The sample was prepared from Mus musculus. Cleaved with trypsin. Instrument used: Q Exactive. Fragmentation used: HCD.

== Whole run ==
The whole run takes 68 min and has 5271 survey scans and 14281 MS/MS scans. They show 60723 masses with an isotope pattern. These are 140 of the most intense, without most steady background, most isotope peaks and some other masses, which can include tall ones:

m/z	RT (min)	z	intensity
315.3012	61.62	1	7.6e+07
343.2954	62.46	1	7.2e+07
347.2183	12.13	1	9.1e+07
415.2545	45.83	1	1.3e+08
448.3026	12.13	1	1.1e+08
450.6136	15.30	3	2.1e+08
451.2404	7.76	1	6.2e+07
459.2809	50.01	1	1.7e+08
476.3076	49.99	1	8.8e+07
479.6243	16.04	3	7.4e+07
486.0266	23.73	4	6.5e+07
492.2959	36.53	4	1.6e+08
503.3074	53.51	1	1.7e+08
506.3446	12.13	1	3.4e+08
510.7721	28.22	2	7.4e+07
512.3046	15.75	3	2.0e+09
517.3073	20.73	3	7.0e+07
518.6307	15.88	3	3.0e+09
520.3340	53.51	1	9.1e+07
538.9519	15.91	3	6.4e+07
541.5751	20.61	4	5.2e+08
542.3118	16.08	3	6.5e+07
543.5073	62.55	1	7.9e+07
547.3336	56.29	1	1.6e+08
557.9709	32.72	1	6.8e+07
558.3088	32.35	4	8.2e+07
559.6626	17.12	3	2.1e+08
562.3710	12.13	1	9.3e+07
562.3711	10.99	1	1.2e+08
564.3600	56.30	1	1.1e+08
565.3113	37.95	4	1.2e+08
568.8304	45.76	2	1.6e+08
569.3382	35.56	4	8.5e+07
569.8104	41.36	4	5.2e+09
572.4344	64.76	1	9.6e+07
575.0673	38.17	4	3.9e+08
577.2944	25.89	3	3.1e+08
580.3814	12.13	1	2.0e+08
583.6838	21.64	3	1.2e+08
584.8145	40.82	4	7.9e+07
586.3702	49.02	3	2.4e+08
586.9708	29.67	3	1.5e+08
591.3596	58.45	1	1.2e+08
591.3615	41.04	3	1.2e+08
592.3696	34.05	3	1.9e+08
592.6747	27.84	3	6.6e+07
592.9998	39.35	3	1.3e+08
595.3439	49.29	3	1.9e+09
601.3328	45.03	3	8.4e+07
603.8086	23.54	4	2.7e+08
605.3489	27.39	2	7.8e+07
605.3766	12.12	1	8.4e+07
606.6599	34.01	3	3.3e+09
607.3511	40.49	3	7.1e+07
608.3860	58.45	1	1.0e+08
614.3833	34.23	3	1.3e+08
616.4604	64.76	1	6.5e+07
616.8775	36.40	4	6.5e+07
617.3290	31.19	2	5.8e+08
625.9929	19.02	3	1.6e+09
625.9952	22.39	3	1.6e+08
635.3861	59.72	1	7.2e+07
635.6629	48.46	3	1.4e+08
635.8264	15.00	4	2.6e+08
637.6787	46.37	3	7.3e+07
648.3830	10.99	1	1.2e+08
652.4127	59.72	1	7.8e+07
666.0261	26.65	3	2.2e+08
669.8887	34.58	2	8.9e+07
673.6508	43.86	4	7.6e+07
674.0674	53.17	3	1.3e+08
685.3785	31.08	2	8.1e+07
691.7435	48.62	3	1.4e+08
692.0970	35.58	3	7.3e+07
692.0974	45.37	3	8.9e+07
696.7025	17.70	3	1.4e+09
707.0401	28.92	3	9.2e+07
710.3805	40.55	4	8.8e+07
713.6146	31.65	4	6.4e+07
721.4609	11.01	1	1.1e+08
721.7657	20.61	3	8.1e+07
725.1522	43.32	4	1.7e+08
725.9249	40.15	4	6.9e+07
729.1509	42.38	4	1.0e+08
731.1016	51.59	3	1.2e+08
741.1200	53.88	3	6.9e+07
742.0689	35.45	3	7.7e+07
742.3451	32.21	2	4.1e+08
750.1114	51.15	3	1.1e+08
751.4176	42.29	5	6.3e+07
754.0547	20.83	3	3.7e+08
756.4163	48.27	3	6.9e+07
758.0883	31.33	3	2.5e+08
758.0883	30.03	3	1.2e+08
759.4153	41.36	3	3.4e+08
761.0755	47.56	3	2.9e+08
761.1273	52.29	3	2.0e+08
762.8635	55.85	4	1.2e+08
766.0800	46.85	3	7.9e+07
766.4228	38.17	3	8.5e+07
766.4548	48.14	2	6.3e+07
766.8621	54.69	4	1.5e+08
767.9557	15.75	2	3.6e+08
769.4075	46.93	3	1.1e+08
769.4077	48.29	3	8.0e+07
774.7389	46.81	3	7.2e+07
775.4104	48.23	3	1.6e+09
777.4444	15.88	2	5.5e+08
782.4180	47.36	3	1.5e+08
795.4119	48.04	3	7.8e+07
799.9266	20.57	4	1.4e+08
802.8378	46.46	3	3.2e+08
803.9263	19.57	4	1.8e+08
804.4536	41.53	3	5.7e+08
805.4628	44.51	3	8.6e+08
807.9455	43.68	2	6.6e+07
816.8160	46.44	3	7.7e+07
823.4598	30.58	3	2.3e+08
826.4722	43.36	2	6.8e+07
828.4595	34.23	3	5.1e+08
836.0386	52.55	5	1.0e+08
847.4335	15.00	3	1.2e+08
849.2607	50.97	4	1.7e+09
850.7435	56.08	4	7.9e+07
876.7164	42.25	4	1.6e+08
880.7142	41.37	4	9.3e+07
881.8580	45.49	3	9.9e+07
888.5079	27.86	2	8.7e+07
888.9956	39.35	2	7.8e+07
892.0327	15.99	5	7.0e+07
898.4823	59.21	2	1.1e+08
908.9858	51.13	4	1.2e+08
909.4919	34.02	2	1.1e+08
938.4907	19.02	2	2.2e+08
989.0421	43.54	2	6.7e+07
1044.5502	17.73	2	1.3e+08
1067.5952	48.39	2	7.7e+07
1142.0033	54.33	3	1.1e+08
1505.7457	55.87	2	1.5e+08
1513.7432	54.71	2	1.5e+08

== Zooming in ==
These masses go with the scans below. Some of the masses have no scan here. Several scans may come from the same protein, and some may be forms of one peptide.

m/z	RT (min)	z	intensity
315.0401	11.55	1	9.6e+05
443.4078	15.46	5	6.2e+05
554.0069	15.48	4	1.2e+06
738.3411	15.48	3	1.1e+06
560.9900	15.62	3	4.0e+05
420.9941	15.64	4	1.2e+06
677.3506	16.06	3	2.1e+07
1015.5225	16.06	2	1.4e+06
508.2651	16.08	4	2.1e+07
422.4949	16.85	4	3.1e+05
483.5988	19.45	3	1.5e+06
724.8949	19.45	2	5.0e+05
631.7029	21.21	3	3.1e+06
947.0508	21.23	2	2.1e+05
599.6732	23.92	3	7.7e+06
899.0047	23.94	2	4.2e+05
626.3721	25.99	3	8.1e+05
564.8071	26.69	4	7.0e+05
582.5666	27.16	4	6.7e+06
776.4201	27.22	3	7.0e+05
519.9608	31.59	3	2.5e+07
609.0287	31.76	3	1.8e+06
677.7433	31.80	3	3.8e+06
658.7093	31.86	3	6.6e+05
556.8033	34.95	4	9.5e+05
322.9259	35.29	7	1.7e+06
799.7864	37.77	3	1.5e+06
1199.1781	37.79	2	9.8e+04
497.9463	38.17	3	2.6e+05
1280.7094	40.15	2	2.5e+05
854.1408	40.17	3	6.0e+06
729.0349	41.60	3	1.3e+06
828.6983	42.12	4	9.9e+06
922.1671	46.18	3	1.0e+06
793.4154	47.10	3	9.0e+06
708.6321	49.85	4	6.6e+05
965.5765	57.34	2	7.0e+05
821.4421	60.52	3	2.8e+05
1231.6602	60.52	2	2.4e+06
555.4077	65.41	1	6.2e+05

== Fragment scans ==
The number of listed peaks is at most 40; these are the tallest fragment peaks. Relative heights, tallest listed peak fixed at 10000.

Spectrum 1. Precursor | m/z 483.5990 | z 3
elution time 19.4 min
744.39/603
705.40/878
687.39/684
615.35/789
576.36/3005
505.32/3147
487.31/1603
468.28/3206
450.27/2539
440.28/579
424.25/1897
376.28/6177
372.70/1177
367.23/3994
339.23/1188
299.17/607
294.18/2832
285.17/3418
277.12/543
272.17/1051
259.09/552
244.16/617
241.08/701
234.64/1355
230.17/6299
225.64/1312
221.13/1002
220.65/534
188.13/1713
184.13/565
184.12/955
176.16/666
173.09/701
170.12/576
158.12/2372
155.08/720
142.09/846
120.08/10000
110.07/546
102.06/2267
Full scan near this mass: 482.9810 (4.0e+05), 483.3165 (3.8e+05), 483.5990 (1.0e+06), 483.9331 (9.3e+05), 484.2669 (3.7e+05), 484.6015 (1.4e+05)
Candidates:
1. (tmt)-HTFEEAEK(tmt) 99%
From: Serine/threonine-protein kinase mTOR (Mtor, Q9JLN9)
Fragment matches:
imm. E	102.06
imm. H	110.07
imm. F	120.08
b1++	184.12
b2-H2O++	225.64
tag ion	230.17
b2++	234.64
int EE-H2O	241.08
y2-H2O++	244.16
int EE	259.09
int FE	277.12
b3-H2O++	299.17
a1	339.23
b1	367.23
b4++	372.70
y1	376.28
a2	440.28
b2-H2O	450.27
b2	468.28
y2-H2O	487.31
y2	505.32
y3	576.36
b3	615.35
y4-H2O	687.39
y4	705.40
b4	744.39

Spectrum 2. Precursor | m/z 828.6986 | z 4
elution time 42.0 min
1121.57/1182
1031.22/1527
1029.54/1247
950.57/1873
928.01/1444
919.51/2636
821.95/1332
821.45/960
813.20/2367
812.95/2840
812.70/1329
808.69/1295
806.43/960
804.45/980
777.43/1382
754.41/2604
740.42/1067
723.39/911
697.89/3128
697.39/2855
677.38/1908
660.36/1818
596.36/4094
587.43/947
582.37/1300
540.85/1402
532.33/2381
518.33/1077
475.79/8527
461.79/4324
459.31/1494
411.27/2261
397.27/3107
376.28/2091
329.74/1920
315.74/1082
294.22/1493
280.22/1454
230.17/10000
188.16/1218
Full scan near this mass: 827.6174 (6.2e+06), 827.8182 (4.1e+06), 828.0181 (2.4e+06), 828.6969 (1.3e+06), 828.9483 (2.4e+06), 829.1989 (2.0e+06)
Candidates:
1. (tmt)-K(tmt)AYELQSDNVYK(tmt)SDLEW(diox)M(ox)K(tmt) 80%
From: Nebulin (Neb, A0A571BF58), if the peptide is right
Fragment matches:
tag ion	230.17
b1++	294.22
b2++	329.74
y1	376.28
b3++	411.27
y2-CH4SO	459.31
b4++	475.79
b5++	532.33
b1	587.43
b6++	596.36
y3-CH4SO	677.38
b8++	697.39
b8++ iso1	697.89
int YK(tmt)SD	723.39
b9++	754.41
y4-CH4SO	806.43
prec-CH4SO++++	812.70
prec-CH4SO++++ iso1	812.95
prec-CH4SO++++ iso2	813.20
y5-CH4SO	919.51
b4	950.57
y7-CH4SO	1121.57

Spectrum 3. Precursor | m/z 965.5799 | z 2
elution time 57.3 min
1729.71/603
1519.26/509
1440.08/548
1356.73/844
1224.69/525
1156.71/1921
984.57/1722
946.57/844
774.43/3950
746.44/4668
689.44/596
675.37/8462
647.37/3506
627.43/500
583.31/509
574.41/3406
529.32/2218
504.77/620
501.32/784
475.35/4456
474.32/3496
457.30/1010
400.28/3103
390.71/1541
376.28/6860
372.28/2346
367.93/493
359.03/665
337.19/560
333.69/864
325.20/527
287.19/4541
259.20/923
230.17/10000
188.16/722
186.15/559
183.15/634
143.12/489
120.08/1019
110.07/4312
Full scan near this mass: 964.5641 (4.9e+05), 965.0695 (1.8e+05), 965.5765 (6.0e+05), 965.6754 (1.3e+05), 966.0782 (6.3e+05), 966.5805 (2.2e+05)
Candidates:
1. (tmt)-GIGW(diox)VPIGSLDVVK(tmt) 90%
From: Nebulin (Neb, A0A571BF58)
Fragment matches:
tag ion	230.17
a1	259.20
b1	287.19
a2	372.28
y1	376.28
b2	400.28
b3	457.30
y2	475.35
y3	574.41
int PIGSLD	583.31
a4	647.37
b4	675.37
y4	689.44
a5	746.44
b5	774.43
y7	946.57
b7	984.57
y9	1156.71
b11	1356.73

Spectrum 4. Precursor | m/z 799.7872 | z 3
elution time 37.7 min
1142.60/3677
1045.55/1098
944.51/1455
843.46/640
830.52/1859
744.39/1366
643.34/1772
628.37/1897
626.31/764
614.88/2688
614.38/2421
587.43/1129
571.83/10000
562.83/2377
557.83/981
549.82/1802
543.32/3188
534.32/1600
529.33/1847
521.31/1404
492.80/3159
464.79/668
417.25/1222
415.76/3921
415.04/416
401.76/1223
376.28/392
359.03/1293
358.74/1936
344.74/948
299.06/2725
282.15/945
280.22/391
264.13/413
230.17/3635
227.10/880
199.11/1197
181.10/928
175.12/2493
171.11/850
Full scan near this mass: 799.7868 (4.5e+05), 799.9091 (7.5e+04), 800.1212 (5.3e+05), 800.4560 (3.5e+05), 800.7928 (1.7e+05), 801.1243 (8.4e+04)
Candidates:
1. (tmt)-K(tmt)ENPGTGIPTTVTPEIER 99%
From: Nebulin (Neb, A0A571BF58)
Fragment matches:
int GI	171.11
y1	175.12
int PT-H2O	181.10
int PT	199.11
int PE	227.10
tag ion	230.17
b2++	358.74
b3++	415.76
y3	417.25
b5++	492.80
b6-H2O++	534.32
b6++	543.32
b7-H2O++	562.83
b7++	571.83
b1	587.43
y5-NH3	626.31
b8++	628.37
y5	643.34
y6	744.39
b3	830.52
y7	843.46
y8	944.51
y9	1045.55
y10	1142.60

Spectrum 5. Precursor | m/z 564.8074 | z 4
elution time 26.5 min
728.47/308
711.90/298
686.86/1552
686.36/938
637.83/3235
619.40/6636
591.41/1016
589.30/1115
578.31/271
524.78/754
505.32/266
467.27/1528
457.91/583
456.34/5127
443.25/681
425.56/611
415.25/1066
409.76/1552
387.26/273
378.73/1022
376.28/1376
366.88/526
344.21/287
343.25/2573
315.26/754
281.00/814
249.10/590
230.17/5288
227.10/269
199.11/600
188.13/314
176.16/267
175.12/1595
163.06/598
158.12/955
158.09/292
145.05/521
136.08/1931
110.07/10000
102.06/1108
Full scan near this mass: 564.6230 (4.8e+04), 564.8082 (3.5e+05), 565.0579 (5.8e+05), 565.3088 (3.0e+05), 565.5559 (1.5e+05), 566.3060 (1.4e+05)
Candidates:
1. (tmt)-LLYHEPPEDDK(tmt)ASQR 99%
From: Calsequestrin-1 (Casq1, O09165)
Fragment matches:
imm. E	102.06
imm. H	110.07
imm. Y	136.08
y1-NH3	158.09
y1	175.12
int EP-CO	199.11
int EP	227.10
tag ion	230.17
a1	315.26
b1	343.25
b4++	378.73
y5++	409.76
y9+++	425.56
b5++	443.25
b2	456.34
y10+++	457.91
y6++	467.27
y7++	524.78
y8++	589.30
a3	591.41
b3	619.40
y9++	637.83
y10++	686.36
y10++ iso1	686.86

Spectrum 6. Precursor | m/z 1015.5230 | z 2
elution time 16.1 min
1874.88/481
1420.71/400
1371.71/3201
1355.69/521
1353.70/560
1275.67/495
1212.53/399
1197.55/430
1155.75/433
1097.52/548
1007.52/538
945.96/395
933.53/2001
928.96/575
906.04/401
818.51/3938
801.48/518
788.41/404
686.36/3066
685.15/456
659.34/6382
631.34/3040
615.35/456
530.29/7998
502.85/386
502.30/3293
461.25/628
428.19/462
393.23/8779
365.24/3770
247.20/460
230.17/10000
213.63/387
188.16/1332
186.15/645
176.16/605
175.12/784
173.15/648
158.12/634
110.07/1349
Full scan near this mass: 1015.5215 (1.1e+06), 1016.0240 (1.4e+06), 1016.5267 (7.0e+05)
Relative to scan 5, the neutral mass is about 226.17 Da lighter. Recurring here: that scan's y1 and y10++. Moved by the same mass: scan 5's b3 to 393.23 (b1 here).
Candidates:
1. (tmt)-YHEPPEDDK(tmt)ASQR 99%
From: Calsequestrin-1 (Casq1, O09165)
Fragment matches:
imm. H	110.07
y1	175.12
tag ion	230.17
a1	365.24
b1	393.23
y4	461.25
a2	502.30
b2	530.29
a3	631.34
b3	659.34
y10++	686.36
y5-NH3	801.48
y5	818.51
y6	933.53
b7	1097.52
b8	1212.53
y10-H2O	1353.70
y10	1371.71

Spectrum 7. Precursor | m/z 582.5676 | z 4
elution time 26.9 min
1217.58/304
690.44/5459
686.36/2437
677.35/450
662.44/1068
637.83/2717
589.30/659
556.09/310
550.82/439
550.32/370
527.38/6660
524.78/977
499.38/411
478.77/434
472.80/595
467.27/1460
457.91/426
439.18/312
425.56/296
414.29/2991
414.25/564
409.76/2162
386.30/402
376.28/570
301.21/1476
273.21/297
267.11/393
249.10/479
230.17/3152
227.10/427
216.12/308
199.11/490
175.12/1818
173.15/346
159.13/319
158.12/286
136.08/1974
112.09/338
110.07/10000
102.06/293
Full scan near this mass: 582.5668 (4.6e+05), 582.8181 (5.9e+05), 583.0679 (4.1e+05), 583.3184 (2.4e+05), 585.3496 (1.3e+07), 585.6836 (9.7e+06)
Relative to scan 5, the neutral mass is about 71.04 Da heavier. Recurring here: scan 5's y5++, y6++, y7++, y8++, y9++, y9+++, y10++ and y10+++. Moved by the same mass, divided by the ion's charge: scan 5's b1 to 414.29 (b2 here), b2 to 527.38 (b3 here), b3 to 690.44 (b4 here), b4++ to 414.25 (b5++ here), b5++ to 478.77 (b6++ here).
Candidates:
1. (tmt)-ALLYHEPPEDDK(tmt)ASQR 99%
From: Calsequestrin-1 (Casq1, O09165)
Fragment matches:
imm. E	102.06
imm. H	110.07
imm. R-NH3	112.09
imm. Y	136.08
y1	175.12
int EP-CO	199.11
int EP	227.10
tag ion	230.17
int HE-H2O	249.10
int HE	267.11
a1	273.21
b1	301.21
a2	386.30
y5++	409.76
b5++	414.25
b2	414.29
y9+++	425.56
int PPED	439.18
y10+++	457.91
y6++	467.27
b6++	478.77
a3	499.38
y7++	524.78
b3	527.38
y8++	589.30
y9++	637.83
a4	662.44
y10-H2O++	677.35
y10++	686.36
b4	690.44

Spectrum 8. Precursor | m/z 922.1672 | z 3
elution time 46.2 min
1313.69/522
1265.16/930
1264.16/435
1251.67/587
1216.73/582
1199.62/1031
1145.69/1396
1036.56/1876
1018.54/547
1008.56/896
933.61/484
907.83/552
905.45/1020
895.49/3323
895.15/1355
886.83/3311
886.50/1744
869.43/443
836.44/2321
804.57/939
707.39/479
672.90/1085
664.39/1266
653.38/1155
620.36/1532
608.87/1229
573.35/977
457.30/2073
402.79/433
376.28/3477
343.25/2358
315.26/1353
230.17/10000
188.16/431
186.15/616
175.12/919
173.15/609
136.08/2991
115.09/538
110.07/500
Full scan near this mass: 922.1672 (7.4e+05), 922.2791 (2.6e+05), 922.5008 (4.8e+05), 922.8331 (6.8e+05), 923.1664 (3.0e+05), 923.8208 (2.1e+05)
Candidates:
1. (tmt)-INYSESLYRQ(deam)AM(ox)EEAK(tmt)K(tmt) 80%
2. (tmt)-INYSESLYRQAM(ox)EEAK(tmt)K(tmt) at M+1 10%
From: Nebulin (Neb, A0A571BF58)
Fragment matches for the leading candidate:
imm. Y	136.08
tag ion	230.17
a1	315.26
b1	343.25
y1	376.28
y3++	402.79
b2	457.30
b3	620.36
b4	707.39
y3	804.57
b5	836.44
b6-H2O	905.45
y4	933.61
a7	1008.56
b7-H2O	1018.54
b7	1036.56
y6-CH4SO	1145.69
b8	1199.62
y7-CH4SO	1216.73

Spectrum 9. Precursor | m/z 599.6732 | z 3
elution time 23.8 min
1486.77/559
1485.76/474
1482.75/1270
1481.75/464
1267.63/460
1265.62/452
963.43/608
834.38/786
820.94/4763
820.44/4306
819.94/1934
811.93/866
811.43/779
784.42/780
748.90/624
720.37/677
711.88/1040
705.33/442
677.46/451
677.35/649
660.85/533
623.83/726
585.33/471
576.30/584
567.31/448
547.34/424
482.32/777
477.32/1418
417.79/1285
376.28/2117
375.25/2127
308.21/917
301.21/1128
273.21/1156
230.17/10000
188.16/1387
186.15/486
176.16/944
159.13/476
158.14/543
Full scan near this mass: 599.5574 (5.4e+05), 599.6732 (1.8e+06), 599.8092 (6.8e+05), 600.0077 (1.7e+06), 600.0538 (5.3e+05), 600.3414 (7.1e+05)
Candidates:
1. (tmt)-AGW(diox)EEEK(tmt)TK(tmt) 90%
From: Nebulin (Neb, A0A571BF58)
Fragment matches:
tag ion	230.17
a1	273.21
b1	301.21
y1	376.28
y3++	417.79
y2	477.32
y4++	482.32
b3	576.30
b7++	660.85
a4	677.35
b4	705.33
y7-NH3++	711.88
y8++	748.90
b5	834.38
b6	963.43

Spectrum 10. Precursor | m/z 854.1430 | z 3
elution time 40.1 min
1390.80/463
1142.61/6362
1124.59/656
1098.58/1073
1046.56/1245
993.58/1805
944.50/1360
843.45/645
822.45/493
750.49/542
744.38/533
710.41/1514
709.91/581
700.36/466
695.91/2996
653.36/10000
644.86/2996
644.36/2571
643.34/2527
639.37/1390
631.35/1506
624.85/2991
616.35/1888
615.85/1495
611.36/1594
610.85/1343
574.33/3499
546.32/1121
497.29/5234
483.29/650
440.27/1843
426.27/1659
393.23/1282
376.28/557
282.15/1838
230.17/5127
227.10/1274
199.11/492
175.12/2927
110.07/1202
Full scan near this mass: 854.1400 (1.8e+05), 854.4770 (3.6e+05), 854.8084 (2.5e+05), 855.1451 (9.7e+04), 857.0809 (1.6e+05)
Relative to scan 4, the neutral mass is about 163.07 Da heavier. Shared peaks include that scan's y1, y5, y6, y7, y8 and y10. Moved by the same mass, divided by the ion's charge: scan 4's b1 to 750.49 (b2 here), b2++ to 440.27 (b3++ here), b3 to 993.58 (b4 here), b3++ to 497.29 (b4++ here), b5++ to 574.33 (b6++ here).
Candidates:
1. (tmt)-YK(tmt)ENPGTGIPTTVTPEIER 99%
From: Nebulin (Neb, A0A571BF58)
Fragment matches:
y1	175.12
int PT	199.11
int PE	227.10
tag ion	230.17
b1	393.23
b3++	440.27
b4++	497.29
b6++	574.33
b7-H2O++	615.85
b7-NH3++	616.35
b7++	624.85
y5	643.34
b8-H2O++	644.36
b8-H2O++ iso1	644.86
b8++	653.36
b9++	709.91
y6	744.38
b2	750.49
y7	843.45
y8	944.50
b4	993.58
y10-H2O	1124.59
y10	1142.61

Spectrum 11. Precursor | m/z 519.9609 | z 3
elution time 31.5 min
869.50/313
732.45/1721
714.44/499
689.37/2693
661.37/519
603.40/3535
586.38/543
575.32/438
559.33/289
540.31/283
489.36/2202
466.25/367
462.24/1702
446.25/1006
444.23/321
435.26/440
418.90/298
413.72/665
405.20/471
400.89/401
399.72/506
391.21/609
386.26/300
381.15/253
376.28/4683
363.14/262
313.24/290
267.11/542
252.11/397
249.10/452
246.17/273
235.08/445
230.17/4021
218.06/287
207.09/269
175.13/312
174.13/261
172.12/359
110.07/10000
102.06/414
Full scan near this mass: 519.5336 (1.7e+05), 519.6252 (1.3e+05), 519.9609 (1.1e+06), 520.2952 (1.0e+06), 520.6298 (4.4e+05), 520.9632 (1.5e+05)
Candidates: unidentified

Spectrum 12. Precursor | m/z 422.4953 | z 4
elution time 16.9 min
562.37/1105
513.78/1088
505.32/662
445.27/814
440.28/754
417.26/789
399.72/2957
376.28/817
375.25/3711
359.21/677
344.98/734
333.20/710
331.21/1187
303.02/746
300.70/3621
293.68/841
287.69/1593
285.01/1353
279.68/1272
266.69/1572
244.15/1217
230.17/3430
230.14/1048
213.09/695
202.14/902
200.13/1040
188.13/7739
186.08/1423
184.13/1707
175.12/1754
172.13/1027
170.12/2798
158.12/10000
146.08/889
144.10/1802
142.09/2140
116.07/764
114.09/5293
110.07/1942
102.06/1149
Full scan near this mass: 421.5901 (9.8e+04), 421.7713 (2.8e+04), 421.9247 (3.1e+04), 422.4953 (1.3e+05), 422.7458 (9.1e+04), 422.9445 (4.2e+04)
Candidates:
1. (tmt)-RAEPDLDEK(tmt)R 98%
From: Heparan-alpha-glucosaminide N-acetyltransferase (Hgsnat, Q3UDW8)
Fragment matches:
imm. E	102.06
y1	175.12
tag ion	230.17
y2++	266.69
b3++	293.68
y3++	331.21
b4-H2O++	333.20
b5++	399.72
b2-NH3	440.28
y5++	445.27
b7++	513.78

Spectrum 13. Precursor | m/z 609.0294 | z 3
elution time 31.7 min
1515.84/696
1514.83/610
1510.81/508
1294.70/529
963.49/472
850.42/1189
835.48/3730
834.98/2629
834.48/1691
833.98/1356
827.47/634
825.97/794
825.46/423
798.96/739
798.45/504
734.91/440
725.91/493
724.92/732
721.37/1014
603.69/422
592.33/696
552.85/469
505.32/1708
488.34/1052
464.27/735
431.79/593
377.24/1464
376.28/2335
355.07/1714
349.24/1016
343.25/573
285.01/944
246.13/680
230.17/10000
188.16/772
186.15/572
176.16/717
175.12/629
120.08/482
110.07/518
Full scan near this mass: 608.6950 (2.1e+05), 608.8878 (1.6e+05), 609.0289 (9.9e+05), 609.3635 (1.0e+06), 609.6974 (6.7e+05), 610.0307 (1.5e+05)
Candidates:
1. K(tmt)SM(ox)EELK(tmt)EK(tmt) 55%
2. (tmt)-KSM(ox)EELK(tmt)EK(tmt) 35%
From: Pericentrin (Pcnt, P48725)
Fragment matches for the leading candidate:
tag ion	230.17
y1	376.28
y3++	431.79
y4++	488.34
y2	505.32
y5++	552.85
b3	592.33
b4	721.37
b5	850.42
b6	963.49

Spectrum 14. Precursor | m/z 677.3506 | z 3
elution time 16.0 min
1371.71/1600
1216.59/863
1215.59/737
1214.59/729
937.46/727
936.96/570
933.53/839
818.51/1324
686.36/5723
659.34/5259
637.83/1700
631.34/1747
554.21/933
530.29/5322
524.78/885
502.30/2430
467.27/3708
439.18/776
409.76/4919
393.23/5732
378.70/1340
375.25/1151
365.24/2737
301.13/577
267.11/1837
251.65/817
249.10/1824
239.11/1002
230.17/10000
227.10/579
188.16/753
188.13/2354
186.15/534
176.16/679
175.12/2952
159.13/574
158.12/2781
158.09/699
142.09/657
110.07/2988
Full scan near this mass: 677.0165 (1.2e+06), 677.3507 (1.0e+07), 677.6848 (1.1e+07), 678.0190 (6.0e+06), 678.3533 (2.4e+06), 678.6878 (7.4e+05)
Same neutral mass as scan 6, at another charge and at about the same time. Shared peaks include scan 6's b1, b2, b3, y1, y5, y6, y10 and y10++.
Candidates:
1. (tmt)-YHEPPEDDK(tmt)ASQR 99%
From: Calsequestrin-1 (Casq1, O09165)
Fragment matches:
imm. H	110.07
y1-NH3	158.09
y1	175.12
int EP	227.10
tag ion	230.17
int HE-CO	239.11
int HE-H2O	249.10
int HE	267.11
a1	365.24
b4++	378.70
b1	393.23
y5++	409.76
int PPED	439.18
y6++	467.27
a2	502.30
y7++	524.78
b2	530.29
int PPEDD	554.21
a3	631.34
y9++	637.83
b3	659.34
y10++	686.36
y5	818.51
y6	933.53
y10	1371.71

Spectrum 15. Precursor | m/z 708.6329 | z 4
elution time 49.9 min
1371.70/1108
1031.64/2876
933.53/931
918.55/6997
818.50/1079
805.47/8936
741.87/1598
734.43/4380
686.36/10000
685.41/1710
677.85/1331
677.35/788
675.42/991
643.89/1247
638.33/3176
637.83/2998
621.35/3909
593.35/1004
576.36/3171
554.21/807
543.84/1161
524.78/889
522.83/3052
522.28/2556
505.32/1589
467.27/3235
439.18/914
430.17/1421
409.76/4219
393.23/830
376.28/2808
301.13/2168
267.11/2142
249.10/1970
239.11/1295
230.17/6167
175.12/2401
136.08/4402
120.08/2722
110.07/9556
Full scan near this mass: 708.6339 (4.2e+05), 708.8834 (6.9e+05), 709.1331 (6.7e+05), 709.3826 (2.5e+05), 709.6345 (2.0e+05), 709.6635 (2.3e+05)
Compared with scan 7, this peptide measures about 504.26 Da heavier. Shared peaks include that scan's y1, y5++, y6++, y7++, y9++ and y10++. Shifted by that mass: scan 7's b1 to 805.47 (b5 here), b2 to 918.55 (b6 here), b3 to 1031.64 (b7 here).
Candidates:
1. (tmt)-YEVLALLYHEPPEDDK(tmt)ASQR 99%
From: Calsequestrin-1 (Casq1, O09165)
Fragment matches:
imm. H	110.07
imm. Y	136.08
y1	175.12
tag ion	230.17
int HE-CO	239.11
int HE-H2O	249.10
int HE	267.11
int YH	301.13
b1	393.23
y5++	409.76
int YHE	430.17
int PPED	439.18
y6++	467.27
b2	522.28
y7++	524.78
int PPEDD	554.21
a3	593.35
b3	621.35
y9++	637.83
y9++ iso1	638.33
y10-H2O++	677.35
y10-NH3++	677.85
y10++	686.36
b4	734.43
y11-H2O++	741.87
b5	805.47
y5	818.50
b6	918.55
y6	933.53
b7	1031.64
y10	1371.70

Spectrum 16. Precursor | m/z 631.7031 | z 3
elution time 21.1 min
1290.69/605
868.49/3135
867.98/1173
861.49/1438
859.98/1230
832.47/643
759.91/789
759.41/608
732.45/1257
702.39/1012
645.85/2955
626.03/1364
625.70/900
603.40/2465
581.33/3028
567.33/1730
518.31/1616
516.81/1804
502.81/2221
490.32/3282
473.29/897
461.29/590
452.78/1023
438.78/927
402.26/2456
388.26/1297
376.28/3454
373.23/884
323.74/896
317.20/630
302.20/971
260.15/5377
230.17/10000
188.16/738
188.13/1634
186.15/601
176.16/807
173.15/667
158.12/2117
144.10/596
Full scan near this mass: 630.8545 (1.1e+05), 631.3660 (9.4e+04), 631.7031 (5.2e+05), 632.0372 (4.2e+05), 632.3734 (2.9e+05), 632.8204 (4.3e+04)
Candidates:
1. (tmt)-SK(tmt)ETQEELNK(tmt) 99%
From: Golgin subfamily A member 5 (Golga5, Q9QYE6)
Fragment matches:
tag ion	230.17
b1	317.20
y1	376.28
b3++	402.26
b4++	452.78
y2-NH3	473.29
y2	490.32
b5++	516.81
b6++	581.33
y3	603.40
prec-H2O+++	625.70
prec-NH3+++	626.03
b7++	645.85
b8++	702.39
y4	732.45
b9++	759.41
y5	861.49
b7	1290.69

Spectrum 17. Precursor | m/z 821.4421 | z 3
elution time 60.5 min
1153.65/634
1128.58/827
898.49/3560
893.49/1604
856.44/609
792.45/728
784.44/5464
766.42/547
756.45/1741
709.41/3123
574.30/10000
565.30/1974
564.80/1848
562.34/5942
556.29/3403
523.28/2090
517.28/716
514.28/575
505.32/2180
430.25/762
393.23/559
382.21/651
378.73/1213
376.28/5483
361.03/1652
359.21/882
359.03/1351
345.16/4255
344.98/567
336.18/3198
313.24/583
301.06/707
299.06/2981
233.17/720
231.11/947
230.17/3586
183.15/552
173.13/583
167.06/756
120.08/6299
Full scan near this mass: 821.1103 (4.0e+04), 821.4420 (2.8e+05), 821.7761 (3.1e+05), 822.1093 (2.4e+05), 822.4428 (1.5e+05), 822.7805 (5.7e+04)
Candidates:
1. (tmt)-EASGPINFTVFLTM(ox)FGEK(tmt) 99%
From: Myosin regulatory light chain 11 (Myl11, P97457)
Fragment matches:
imm. F	120.08
tag ion	230.17
b1	359.21
y1	376.28
int GPIN	382.21
b2	430.25
y2	505.32
b3	517.28
b4-H2O	556.29
y3	562.34
b4	574.30
y4	709.41
a6	756.45
b6-H2O	766.42
b6	784.44
y5-CH4SO	792.45
y5	856.44
y6-CH4SO	893.49
b7	898.49
b9-H2O	1128.58
y8-CH4SO	1153.65

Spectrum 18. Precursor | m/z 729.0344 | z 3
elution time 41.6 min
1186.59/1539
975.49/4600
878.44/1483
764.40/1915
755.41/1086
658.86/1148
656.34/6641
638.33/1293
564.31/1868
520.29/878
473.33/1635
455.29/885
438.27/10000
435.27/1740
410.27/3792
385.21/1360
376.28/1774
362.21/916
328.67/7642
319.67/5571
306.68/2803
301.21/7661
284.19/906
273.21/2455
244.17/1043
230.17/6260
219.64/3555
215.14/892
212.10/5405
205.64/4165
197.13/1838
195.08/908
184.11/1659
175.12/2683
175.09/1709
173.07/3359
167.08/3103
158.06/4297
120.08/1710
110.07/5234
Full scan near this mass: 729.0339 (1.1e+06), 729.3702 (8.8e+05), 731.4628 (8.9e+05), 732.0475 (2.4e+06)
Candidates:
1. (tmt)-AHW(diox)LTEPNPNAEELFR 90%
From: Ryanodine receptor 1 (Ryr1, E9PZQ0)
Fragment matches:
imm. H	110.07
imm. F	120.08
y1	175.12
int PN-CO	184.11
int LT-H2O	197.13
int PN	212.10
int LT	215.14
b2++	219.64
tag ion	230.17
a1	273.21
b1	301.21
b3-H2O++	319.67
b3++	328.67
b4++	385.21
a2	410.27
y3	435.27
b2	438.27
y4	564.31
b3-H2O	638.33
b3	656.34
y6	764.40
y7	878.44
y8	975.49
y10	1186.59

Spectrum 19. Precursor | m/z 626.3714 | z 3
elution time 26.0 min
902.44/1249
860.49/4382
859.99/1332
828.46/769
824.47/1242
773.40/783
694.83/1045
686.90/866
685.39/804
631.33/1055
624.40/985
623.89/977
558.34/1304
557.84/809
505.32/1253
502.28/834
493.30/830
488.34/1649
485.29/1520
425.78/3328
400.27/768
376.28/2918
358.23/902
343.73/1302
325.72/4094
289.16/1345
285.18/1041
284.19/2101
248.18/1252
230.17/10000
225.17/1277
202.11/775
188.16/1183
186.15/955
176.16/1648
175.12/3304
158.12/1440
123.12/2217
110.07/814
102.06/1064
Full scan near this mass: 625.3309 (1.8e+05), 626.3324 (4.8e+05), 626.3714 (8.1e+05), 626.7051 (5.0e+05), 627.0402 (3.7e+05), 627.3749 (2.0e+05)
Candidates:
1. (tmt)-SGQEAAELK(tmt)EK(tmt) 99%
From: Pericentrin (Pcnt, P48725)
Fragment matches:
imm. E	102.06
tag ion	230.17
y1	376.28
y4++	488.34
b3	502.28
y2	505.32
y7++	623.89
y7++ iso1	624.40
b4	631.33
b9++	686.90
b6	773.40
b7	902.44

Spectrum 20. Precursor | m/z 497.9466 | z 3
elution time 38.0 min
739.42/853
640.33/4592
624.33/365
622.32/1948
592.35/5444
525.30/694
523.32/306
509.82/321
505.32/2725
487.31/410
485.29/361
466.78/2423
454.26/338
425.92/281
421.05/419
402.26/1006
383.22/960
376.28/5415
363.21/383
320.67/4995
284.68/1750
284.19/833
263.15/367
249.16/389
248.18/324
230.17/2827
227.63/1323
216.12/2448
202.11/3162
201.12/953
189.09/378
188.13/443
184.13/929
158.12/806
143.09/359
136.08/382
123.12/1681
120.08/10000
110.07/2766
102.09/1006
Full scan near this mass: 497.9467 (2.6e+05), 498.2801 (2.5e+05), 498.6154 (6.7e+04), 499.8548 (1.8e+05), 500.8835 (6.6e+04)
Candidates:
1. (tmt)-H(ox)AADIFSEK(tmt) 90%
From: Nebulin (Neb, A0A571BF58)
Fragment matches:
imm. H	110.07
imm. F	120.08
b2++	227.63
tag ion	230.17
b3++	263.15
b4++	320.67
y1	376.28
b1	383.22
b2	454.26
y2-H2O	487.31
y2	505.32
b3	525.30
y3	592.35
b4-H2O	622.32
b4	640.33
y4	739.42

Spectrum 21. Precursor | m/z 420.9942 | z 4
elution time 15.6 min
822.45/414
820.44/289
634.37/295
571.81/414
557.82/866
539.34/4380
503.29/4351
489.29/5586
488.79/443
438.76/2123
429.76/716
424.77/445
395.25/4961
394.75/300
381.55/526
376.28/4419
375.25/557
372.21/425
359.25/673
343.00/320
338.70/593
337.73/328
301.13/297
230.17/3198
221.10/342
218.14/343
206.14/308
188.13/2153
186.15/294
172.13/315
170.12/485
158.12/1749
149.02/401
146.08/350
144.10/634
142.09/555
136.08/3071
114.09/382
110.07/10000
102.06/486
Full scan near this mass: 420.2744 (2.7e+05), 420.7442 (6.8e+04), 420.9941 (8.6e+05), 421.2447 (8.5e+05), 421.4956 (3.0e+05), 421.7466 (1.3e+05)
Candidates:
1. (tmt)-SK(tmt)DSEHYK(tmt) 99%
From: Calsequestrin-1 (Casq1, O09165)
Fragment matches:
imm. E	102.06
imm. H	110.07
imm. Y	136.08
tag ion	230.17
int HY	301.13
b2++	337.73
y3++	338.70
y1-NH3	359.25
y1	376.28
b6+++	381.55
b3++	395.25
b4-H2O++	429.76
b4++	438.76
b5++	503.29
y2	539.34
b6++	571.81

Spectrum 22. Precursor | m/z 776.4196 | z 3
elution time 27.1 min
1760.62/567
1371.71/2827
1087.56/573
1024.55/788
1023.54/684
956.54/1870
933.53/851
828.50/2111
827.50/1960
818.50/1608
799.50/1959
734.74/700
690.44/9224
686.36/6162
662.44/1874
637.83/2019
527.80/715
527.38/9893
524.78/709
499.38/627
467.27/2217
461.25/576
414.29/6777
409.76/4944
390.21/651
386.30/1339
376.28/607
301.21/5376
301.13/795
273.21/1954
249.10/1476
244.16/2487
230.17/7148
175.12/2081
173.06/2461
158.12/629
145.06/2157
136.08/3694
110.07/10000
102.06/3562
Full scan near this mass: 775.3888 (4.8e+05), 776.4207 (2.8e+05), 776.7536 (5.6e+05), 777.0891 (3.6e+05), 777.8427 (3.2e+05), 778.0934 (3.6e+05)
Same neutral mass as scan 7, at another charge and at about the same time. Shared peaks include scan 7's b3, b4, y1, y5++, y6++, y7++, y9++ and y10++.
Candidates:
1. (tmt)-ALLYHEPPEDDK(tmt)ASQR 99%
From: Calsequestrin-1 (Casq1, O09165)
Fragment matches:
imm. E	102.06
imm. H	110.07
imm. Y	136.08
y1	175.12
tag ion	230.17
a1	273.21
int YH	301.13
b1	301.21
a2	386.30
y3	390.21
y5++	409.76
b2	414.29
y4	461.25
y6++	467.27
a3	499.38
y7++	524.78
b3	527.38
y9++	637.83
a4	662.44
y10++	686.36
b4	690.44
a5	799.50
y5	818.50
b5	827.50
y6	933.53
b6	956.54
y10	1371.71

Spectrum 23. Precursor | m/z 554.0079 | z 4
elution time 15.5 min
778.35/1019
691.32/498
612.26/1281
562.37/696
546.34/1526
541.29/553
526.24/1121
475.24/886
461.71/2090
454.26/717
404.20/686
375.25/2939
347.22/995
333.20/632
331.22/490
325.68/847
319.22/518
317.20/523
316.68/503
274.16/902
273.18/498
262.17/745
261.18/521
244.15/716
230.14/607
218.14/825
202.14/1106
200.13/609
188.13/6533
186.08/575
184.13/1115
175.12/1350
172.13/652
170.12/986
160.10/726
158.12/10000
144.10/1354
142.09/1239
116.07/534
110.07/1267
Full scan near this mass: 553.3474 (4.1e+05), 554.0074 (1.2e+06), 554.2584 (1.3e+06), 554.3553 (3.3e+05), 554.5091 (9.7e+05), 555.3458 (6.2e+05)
Candidates:
1. (tmt)-SHSHEDEDGIVSSEYHR 99%
From: Histidine rich calcium binding protein (Hrc, G5E8J6)
Fragment matches:
imm. H	110.07
y1	175.12
b1	317.20
b5++	404.20
b2	454.26
b6++	461.71
y3	475.24
b7++	526.24
b3	541.29
b9++	612.26
y5	691.32
y6	778.35

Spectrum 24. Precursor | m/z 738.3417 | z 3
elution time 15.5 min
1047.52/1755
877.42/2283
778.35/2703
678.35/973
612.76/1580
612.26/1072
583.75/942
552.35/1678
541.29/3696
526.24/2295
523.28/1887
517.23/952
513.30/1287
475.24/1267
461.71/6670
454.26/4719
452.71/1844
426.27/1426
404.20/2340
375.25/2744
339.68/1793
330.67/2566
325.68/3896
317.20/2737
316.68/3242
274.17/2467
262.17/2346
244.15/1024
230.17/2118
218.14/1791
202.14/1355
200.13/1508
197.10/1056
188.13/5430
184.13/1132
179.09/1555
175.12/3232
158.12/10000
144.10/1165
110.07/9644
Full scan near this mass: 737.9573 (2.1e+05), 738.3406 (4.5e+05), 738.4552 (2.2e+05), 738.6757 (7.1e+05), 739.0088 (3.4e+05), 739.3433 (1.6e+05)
Same neutral mass as scan 23, at another charge and at about the same time. Recurring here: that scan's b3, b5++, b6++, b7++, b9++, y1, y3 and y6.
Candidates:
1. (tmt)-SHSHEDEDGIVSSEYHR 99%
From: Histidine rich calcium binding protein (Hrc, G5E8J6)
Fragment matches:
imm. H	110.07
y1	175.12
tag ion	230.17
b1	317.20
b4-H2O++	330.67
b4++	339.68
b5++	404.20
a2	426.27
b6-H2O++	452.71
b2	454.26
b6++	461.71
y3	475.24
a3	513.30
b7-H2O++	517.23
b3-H2O	523.28
b7++	526.24
b3	541.29
b8++	583.75
b9++	612.26
b9++ iso1	612.76
b4	678.35
y6	778.35
y7	877.42
y9	1047.52

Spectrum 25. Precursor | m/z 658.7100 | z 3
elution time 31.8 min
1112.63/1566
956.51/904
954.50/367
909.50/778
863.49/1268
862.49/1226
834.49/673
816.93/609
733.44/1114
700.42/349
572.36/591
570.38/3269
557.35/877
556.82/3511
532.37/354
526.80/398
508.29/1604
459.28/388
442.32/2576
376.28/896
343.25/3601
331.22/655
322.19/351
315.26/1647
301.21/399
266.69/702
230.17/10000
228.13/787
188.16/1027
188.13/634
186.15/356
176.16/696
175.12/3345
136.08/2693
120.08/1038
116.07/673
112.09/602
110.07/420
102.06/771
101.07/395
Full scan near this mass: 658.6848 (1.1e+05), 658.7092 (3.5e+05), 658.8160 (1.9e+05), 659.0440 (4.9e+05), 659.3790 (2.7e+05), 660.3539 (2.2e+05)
Candidates:
1. (tmt)-LVQYEPPQEEK(tmt)R 99%
From: c-Myc-binding protein (Mycbp, Q9EQS3)
Fragment matches:
imm. Q	101.07
imm. E	102.06
imm. R-NH3	112.09
imm. Y	136.08
y1	175.12
int VQ	228.13
tag ion	230.17
y2++	266.69
a1	315.26
b1	343.25
b2	442.32
y6++	508.29
y2	532.37
y7++	556.82
b3	570.38
b4	733.44
a5	834.49
b5	862.49
b5 iso1	863.49
y7	1112.63

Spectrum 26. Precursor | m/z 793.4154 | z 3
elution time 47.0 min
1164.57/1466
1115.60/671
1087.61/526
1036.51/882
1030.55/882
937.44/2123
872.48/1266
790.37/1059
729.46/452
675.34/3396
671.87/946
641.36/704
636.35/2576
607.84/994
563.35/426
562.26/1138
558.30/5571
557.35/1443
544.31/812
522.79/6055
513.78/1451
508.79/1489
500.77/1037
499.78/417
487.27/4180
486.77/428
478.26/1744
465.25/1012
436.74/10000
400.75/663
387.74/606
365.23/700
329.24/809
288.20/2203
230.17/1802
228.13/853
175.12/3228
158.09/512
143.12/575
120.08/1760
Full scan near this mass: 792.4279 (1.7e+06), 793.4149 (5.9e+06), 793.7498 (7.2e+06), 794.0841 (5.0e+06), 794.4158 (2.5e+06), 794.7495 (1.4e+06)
Candidates:
1. (tmt)-RGTGGVDTAAVGAVFDISNADR 99%
From: Creatine kinase M-type (Ckm, P07310)
Fragment matches:
imm. F	120.08
y1-NH3	158.09
y1	175.12
int AVG	228.13
tag ion	230.17
b7++	436.74
b8-H2O++	478.26
b8++	487.27
b9-H2O++	513.78
b9++	522.79
b10++	558.30
y5	562.26
b11++	607.84
b12++	636.35
b5-NH3	641.36
b13++	671.87
y6	675.34
y7	790.37
b7	872.48
y8	937.44
y9	1036.51
a10	1087.61
b10	1115.60
y11	1164.57

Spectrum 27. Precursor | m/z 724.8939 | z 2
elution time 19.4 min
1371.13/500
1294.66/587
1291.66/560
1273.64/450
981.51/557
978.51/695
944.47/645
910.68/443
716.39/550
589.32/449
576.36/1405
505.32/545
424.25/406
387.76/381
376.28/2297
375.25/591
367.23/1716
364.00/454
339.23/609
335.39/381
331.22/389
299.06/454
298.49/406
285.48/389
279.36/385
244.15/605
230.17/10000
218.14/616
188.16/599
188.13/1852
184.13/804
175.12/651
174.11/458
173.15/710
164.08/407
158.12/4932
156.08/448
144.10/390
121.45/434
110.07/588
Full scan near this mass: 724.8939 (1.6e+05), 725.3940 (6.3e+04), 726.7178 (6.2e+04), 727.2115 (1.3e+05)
Same neutral mass as scan 1, in a different charge state and at about the same time. Recurring here: scan 1's b1, y1, y2 and y3.
Candidates:
1. (tmt)-HTFEEAEK(tmt) 98%
From: Serine/threonine-protein kinase mTOR (Mtor, Q9JLN9)
Fragment matches:
imm. H	110.07
tag ion	230.17
a1	339.23
b1	367.23
y1	376.28
y2	505.32
y3	576.36
b6	944.47
y6	981.51

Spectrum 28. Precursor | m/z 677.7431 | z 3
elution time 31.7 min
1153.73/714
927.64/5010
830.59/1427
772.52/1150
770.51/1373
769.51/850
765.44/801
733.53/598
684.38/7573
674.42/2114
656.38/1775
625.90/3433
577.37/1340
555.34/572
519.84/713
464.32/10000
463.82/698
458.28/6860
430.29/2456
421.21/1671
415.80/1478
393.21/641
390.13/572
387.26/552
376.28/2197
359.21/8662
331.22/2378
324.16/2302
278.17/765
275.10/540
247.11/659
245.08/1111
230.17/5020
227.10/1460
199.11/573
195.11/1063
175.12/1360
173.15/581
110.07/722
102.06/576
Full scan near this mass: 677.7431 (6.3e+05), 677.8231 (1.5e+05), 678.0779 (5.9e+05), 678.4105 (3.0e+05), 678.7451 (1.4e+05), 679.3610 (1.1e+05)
Candidates:
1. (tmt)-EVPEPPPEPPK(tmt)K(tmt) 99%
From: Ryanodine receptor 1 (Ryr1, E9PZQ0)
Fragment matches:
imm. E	102.06
int PP	195.11
int PE-CO	199.11
int PE	227.10
tag ion	230.17
int PEP	324.16
a1	331.22
b1	359.21
y1	376.28
y3++	415.80
int PEPP	421.21
a2	430.29
b2	458.28
y4++	464.32
y5-H2O++	519.84
b3	555.34
y6++	577.37
y7++	625.90
a4	656.38
y8++	674.42
b4	684.38
y2	733.53
y3	830.59
y4	927.64
y6	1153.73

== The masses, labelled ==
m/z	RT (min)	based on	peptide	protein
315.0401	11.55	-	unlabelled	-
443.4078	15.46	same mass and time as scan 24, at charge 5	(tmt)-SHSHEDEDGIVSSEYHR	Hrc
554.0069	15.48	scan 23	(tmt)-SHSHEDEDGIVSSEYHR	Hrc
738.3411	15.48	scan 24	(tmt)-SHSHEDEDGIVSSEYHR	Hrc
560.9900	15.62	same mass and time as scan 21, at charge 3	(tmt)-SK(tmt)DSEHYK(tmt)	Casq1
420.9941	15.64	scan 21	(tmt)-SK(tmt)DSEHYK(tmt)	Casq1
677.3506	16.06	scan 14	(tmt)-YHEPPEDDK(tmt)ASQR	Casq1
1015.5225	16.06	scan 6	(tmt)-YHEPPEDDK(tmt)ASQR	Casq1
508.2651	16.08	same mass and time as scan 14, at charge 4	(tmt)-YHEPPEDDK(tmt)ASQR	Casq1
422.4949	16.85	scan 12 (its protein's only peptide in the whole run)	(tmt)-RAEPDLDEK(tmt)R	Hgsnat (rests on one peptide)
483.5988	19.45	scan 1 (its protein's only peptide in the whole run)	(tmt)-HTFEEAEK(tmt)	Mtor (rests on one peptide)
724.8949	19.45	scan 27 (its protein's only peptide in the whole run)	(tmt)-HTFEEAEK(tmt)	Mtor (rests on one peptide)
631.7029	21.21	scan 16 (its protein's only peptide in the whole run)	(tmt)-SK(tmt)ETQEELNK(tmt)	Golga5 (rests on one peptide)
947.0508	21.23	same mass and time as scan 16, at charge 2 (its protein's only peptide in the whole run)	(tmt)-SK(tmt)ETQEELNK(tmt)	Golga5 (rests on one peptide)
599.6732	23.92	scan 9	(tmt)-AGW(diox)EEEK(tmt)TK(tmt)	Neb
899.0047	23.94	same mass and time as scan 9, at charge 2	(tmt)-AGW(diox)EEEK(tmt)TK(tmt)	Neb
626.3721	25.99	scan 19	(tmt)-SGQEAAELK(tmt)EK(tmt)	Pcnt
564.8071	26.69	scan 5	(tmt)-LLYHEPPEDDK(tmt)ASQR	Casq1
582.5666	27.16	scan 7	(tmt)-ALLYHEPPEDDK(tmt)ASQR	Casq1
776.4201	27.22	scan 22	(tmt)-ALLYHEPPEDDK(tmt)ASQR	Casq1
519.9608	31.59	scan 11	unlabelled	-
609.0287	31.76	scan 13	K(tmt)SM(ox)EELK(tmt)EK(tmt) (site uncertain)	Pcnt
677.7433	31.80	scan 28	(tmt)-EVPEPPPEPPK(tmt)K(tmt)	Ryr1
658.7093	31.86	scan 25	(tmt)-LVQYEPPQEEK(tmt)R	Mycbp
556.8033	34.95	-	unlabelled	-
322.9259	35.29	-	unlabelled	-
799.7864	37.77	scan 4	(tmt)-K(tmt)ENPGTGIPTTVTPEIER	Neb
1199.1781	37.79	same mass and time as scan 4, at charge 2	(tmt)-K(tmt)ENPGTGIPTTVTPEIER	Neb
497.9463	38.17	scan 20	(tmt)-H(ox)AADIFSEK(tmt)	Neb
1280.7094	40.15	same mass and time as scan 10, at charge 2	(tmt)-YK(tmt)ENPGTGIPTTVTPEIER	Neb
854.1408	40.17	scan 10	(tmt)-YK(tmt)ENPGTGIPTTVTPEIER	Neb
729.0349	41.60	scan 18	(tmt)-AHW(diox)LTEPNPNAEELFR	Ryr1
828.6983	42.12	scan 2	(tmt)-K(tmt)AYELQSDNVYK(tmt)SDLEW(diox)M(ox)K(tmt) (uncertain)	Neb, if the peptide is right
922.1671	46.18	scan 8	(tmt)-INYSESLYRQ(deam)AM(ox)EEAK(tmt)K(tmt) (uncertain)	Neb
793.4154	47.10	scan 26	(tmt)-RGTGGVDTAAVGAVFDISNADR	Ckm
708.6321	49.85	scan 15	(tmt)-YEVLALLYHEPPEDDK(tmt)ASQR	Casq1
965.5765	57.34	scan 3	(tmt)-GIGW(diox)VPIGSLDVVK(tmt)	Neb
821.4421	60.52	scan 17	(tmt)-EASGPINFTVFLTM(ox)FGEK(tmt)	Myl11
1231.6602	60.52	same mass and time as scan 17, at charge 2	(tmt)-EASGPINFTVFLTM(ox)FGEK(tmt)	Myl11
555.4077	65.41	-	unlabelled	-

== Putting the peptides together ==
- Scans 3, 4, 8, 9, 10 and 20: 6 peptides of Nebulin (Neb, A0A571BF58). These scans cover residues 1781-1789, 3145-3158, 3475-3491, 4861-4869 and 6975-6993 of its 7523 residues. Scan 2 may belong here too.
- Scans 5, 6, 7, 14, 15, 21 and 22: 5 peptides of Calsequestrin-1 (Casq1, O09165). These scans cover residues 64-83 and 188-195 of its 405 residues.
- Scans 13 and 19: 2 peptides of Pericentrin (Pcnt, P48725). These scans cover residues 194-204 and 1367-1375 of its 2898 residues.
- Scans 18 and 28: 2 peptides of Ryanodine receptor 1 (Ryr1, E9PZQ0). These scans cover residues 3422-3437 and 4507-4518 of its 5035 residues.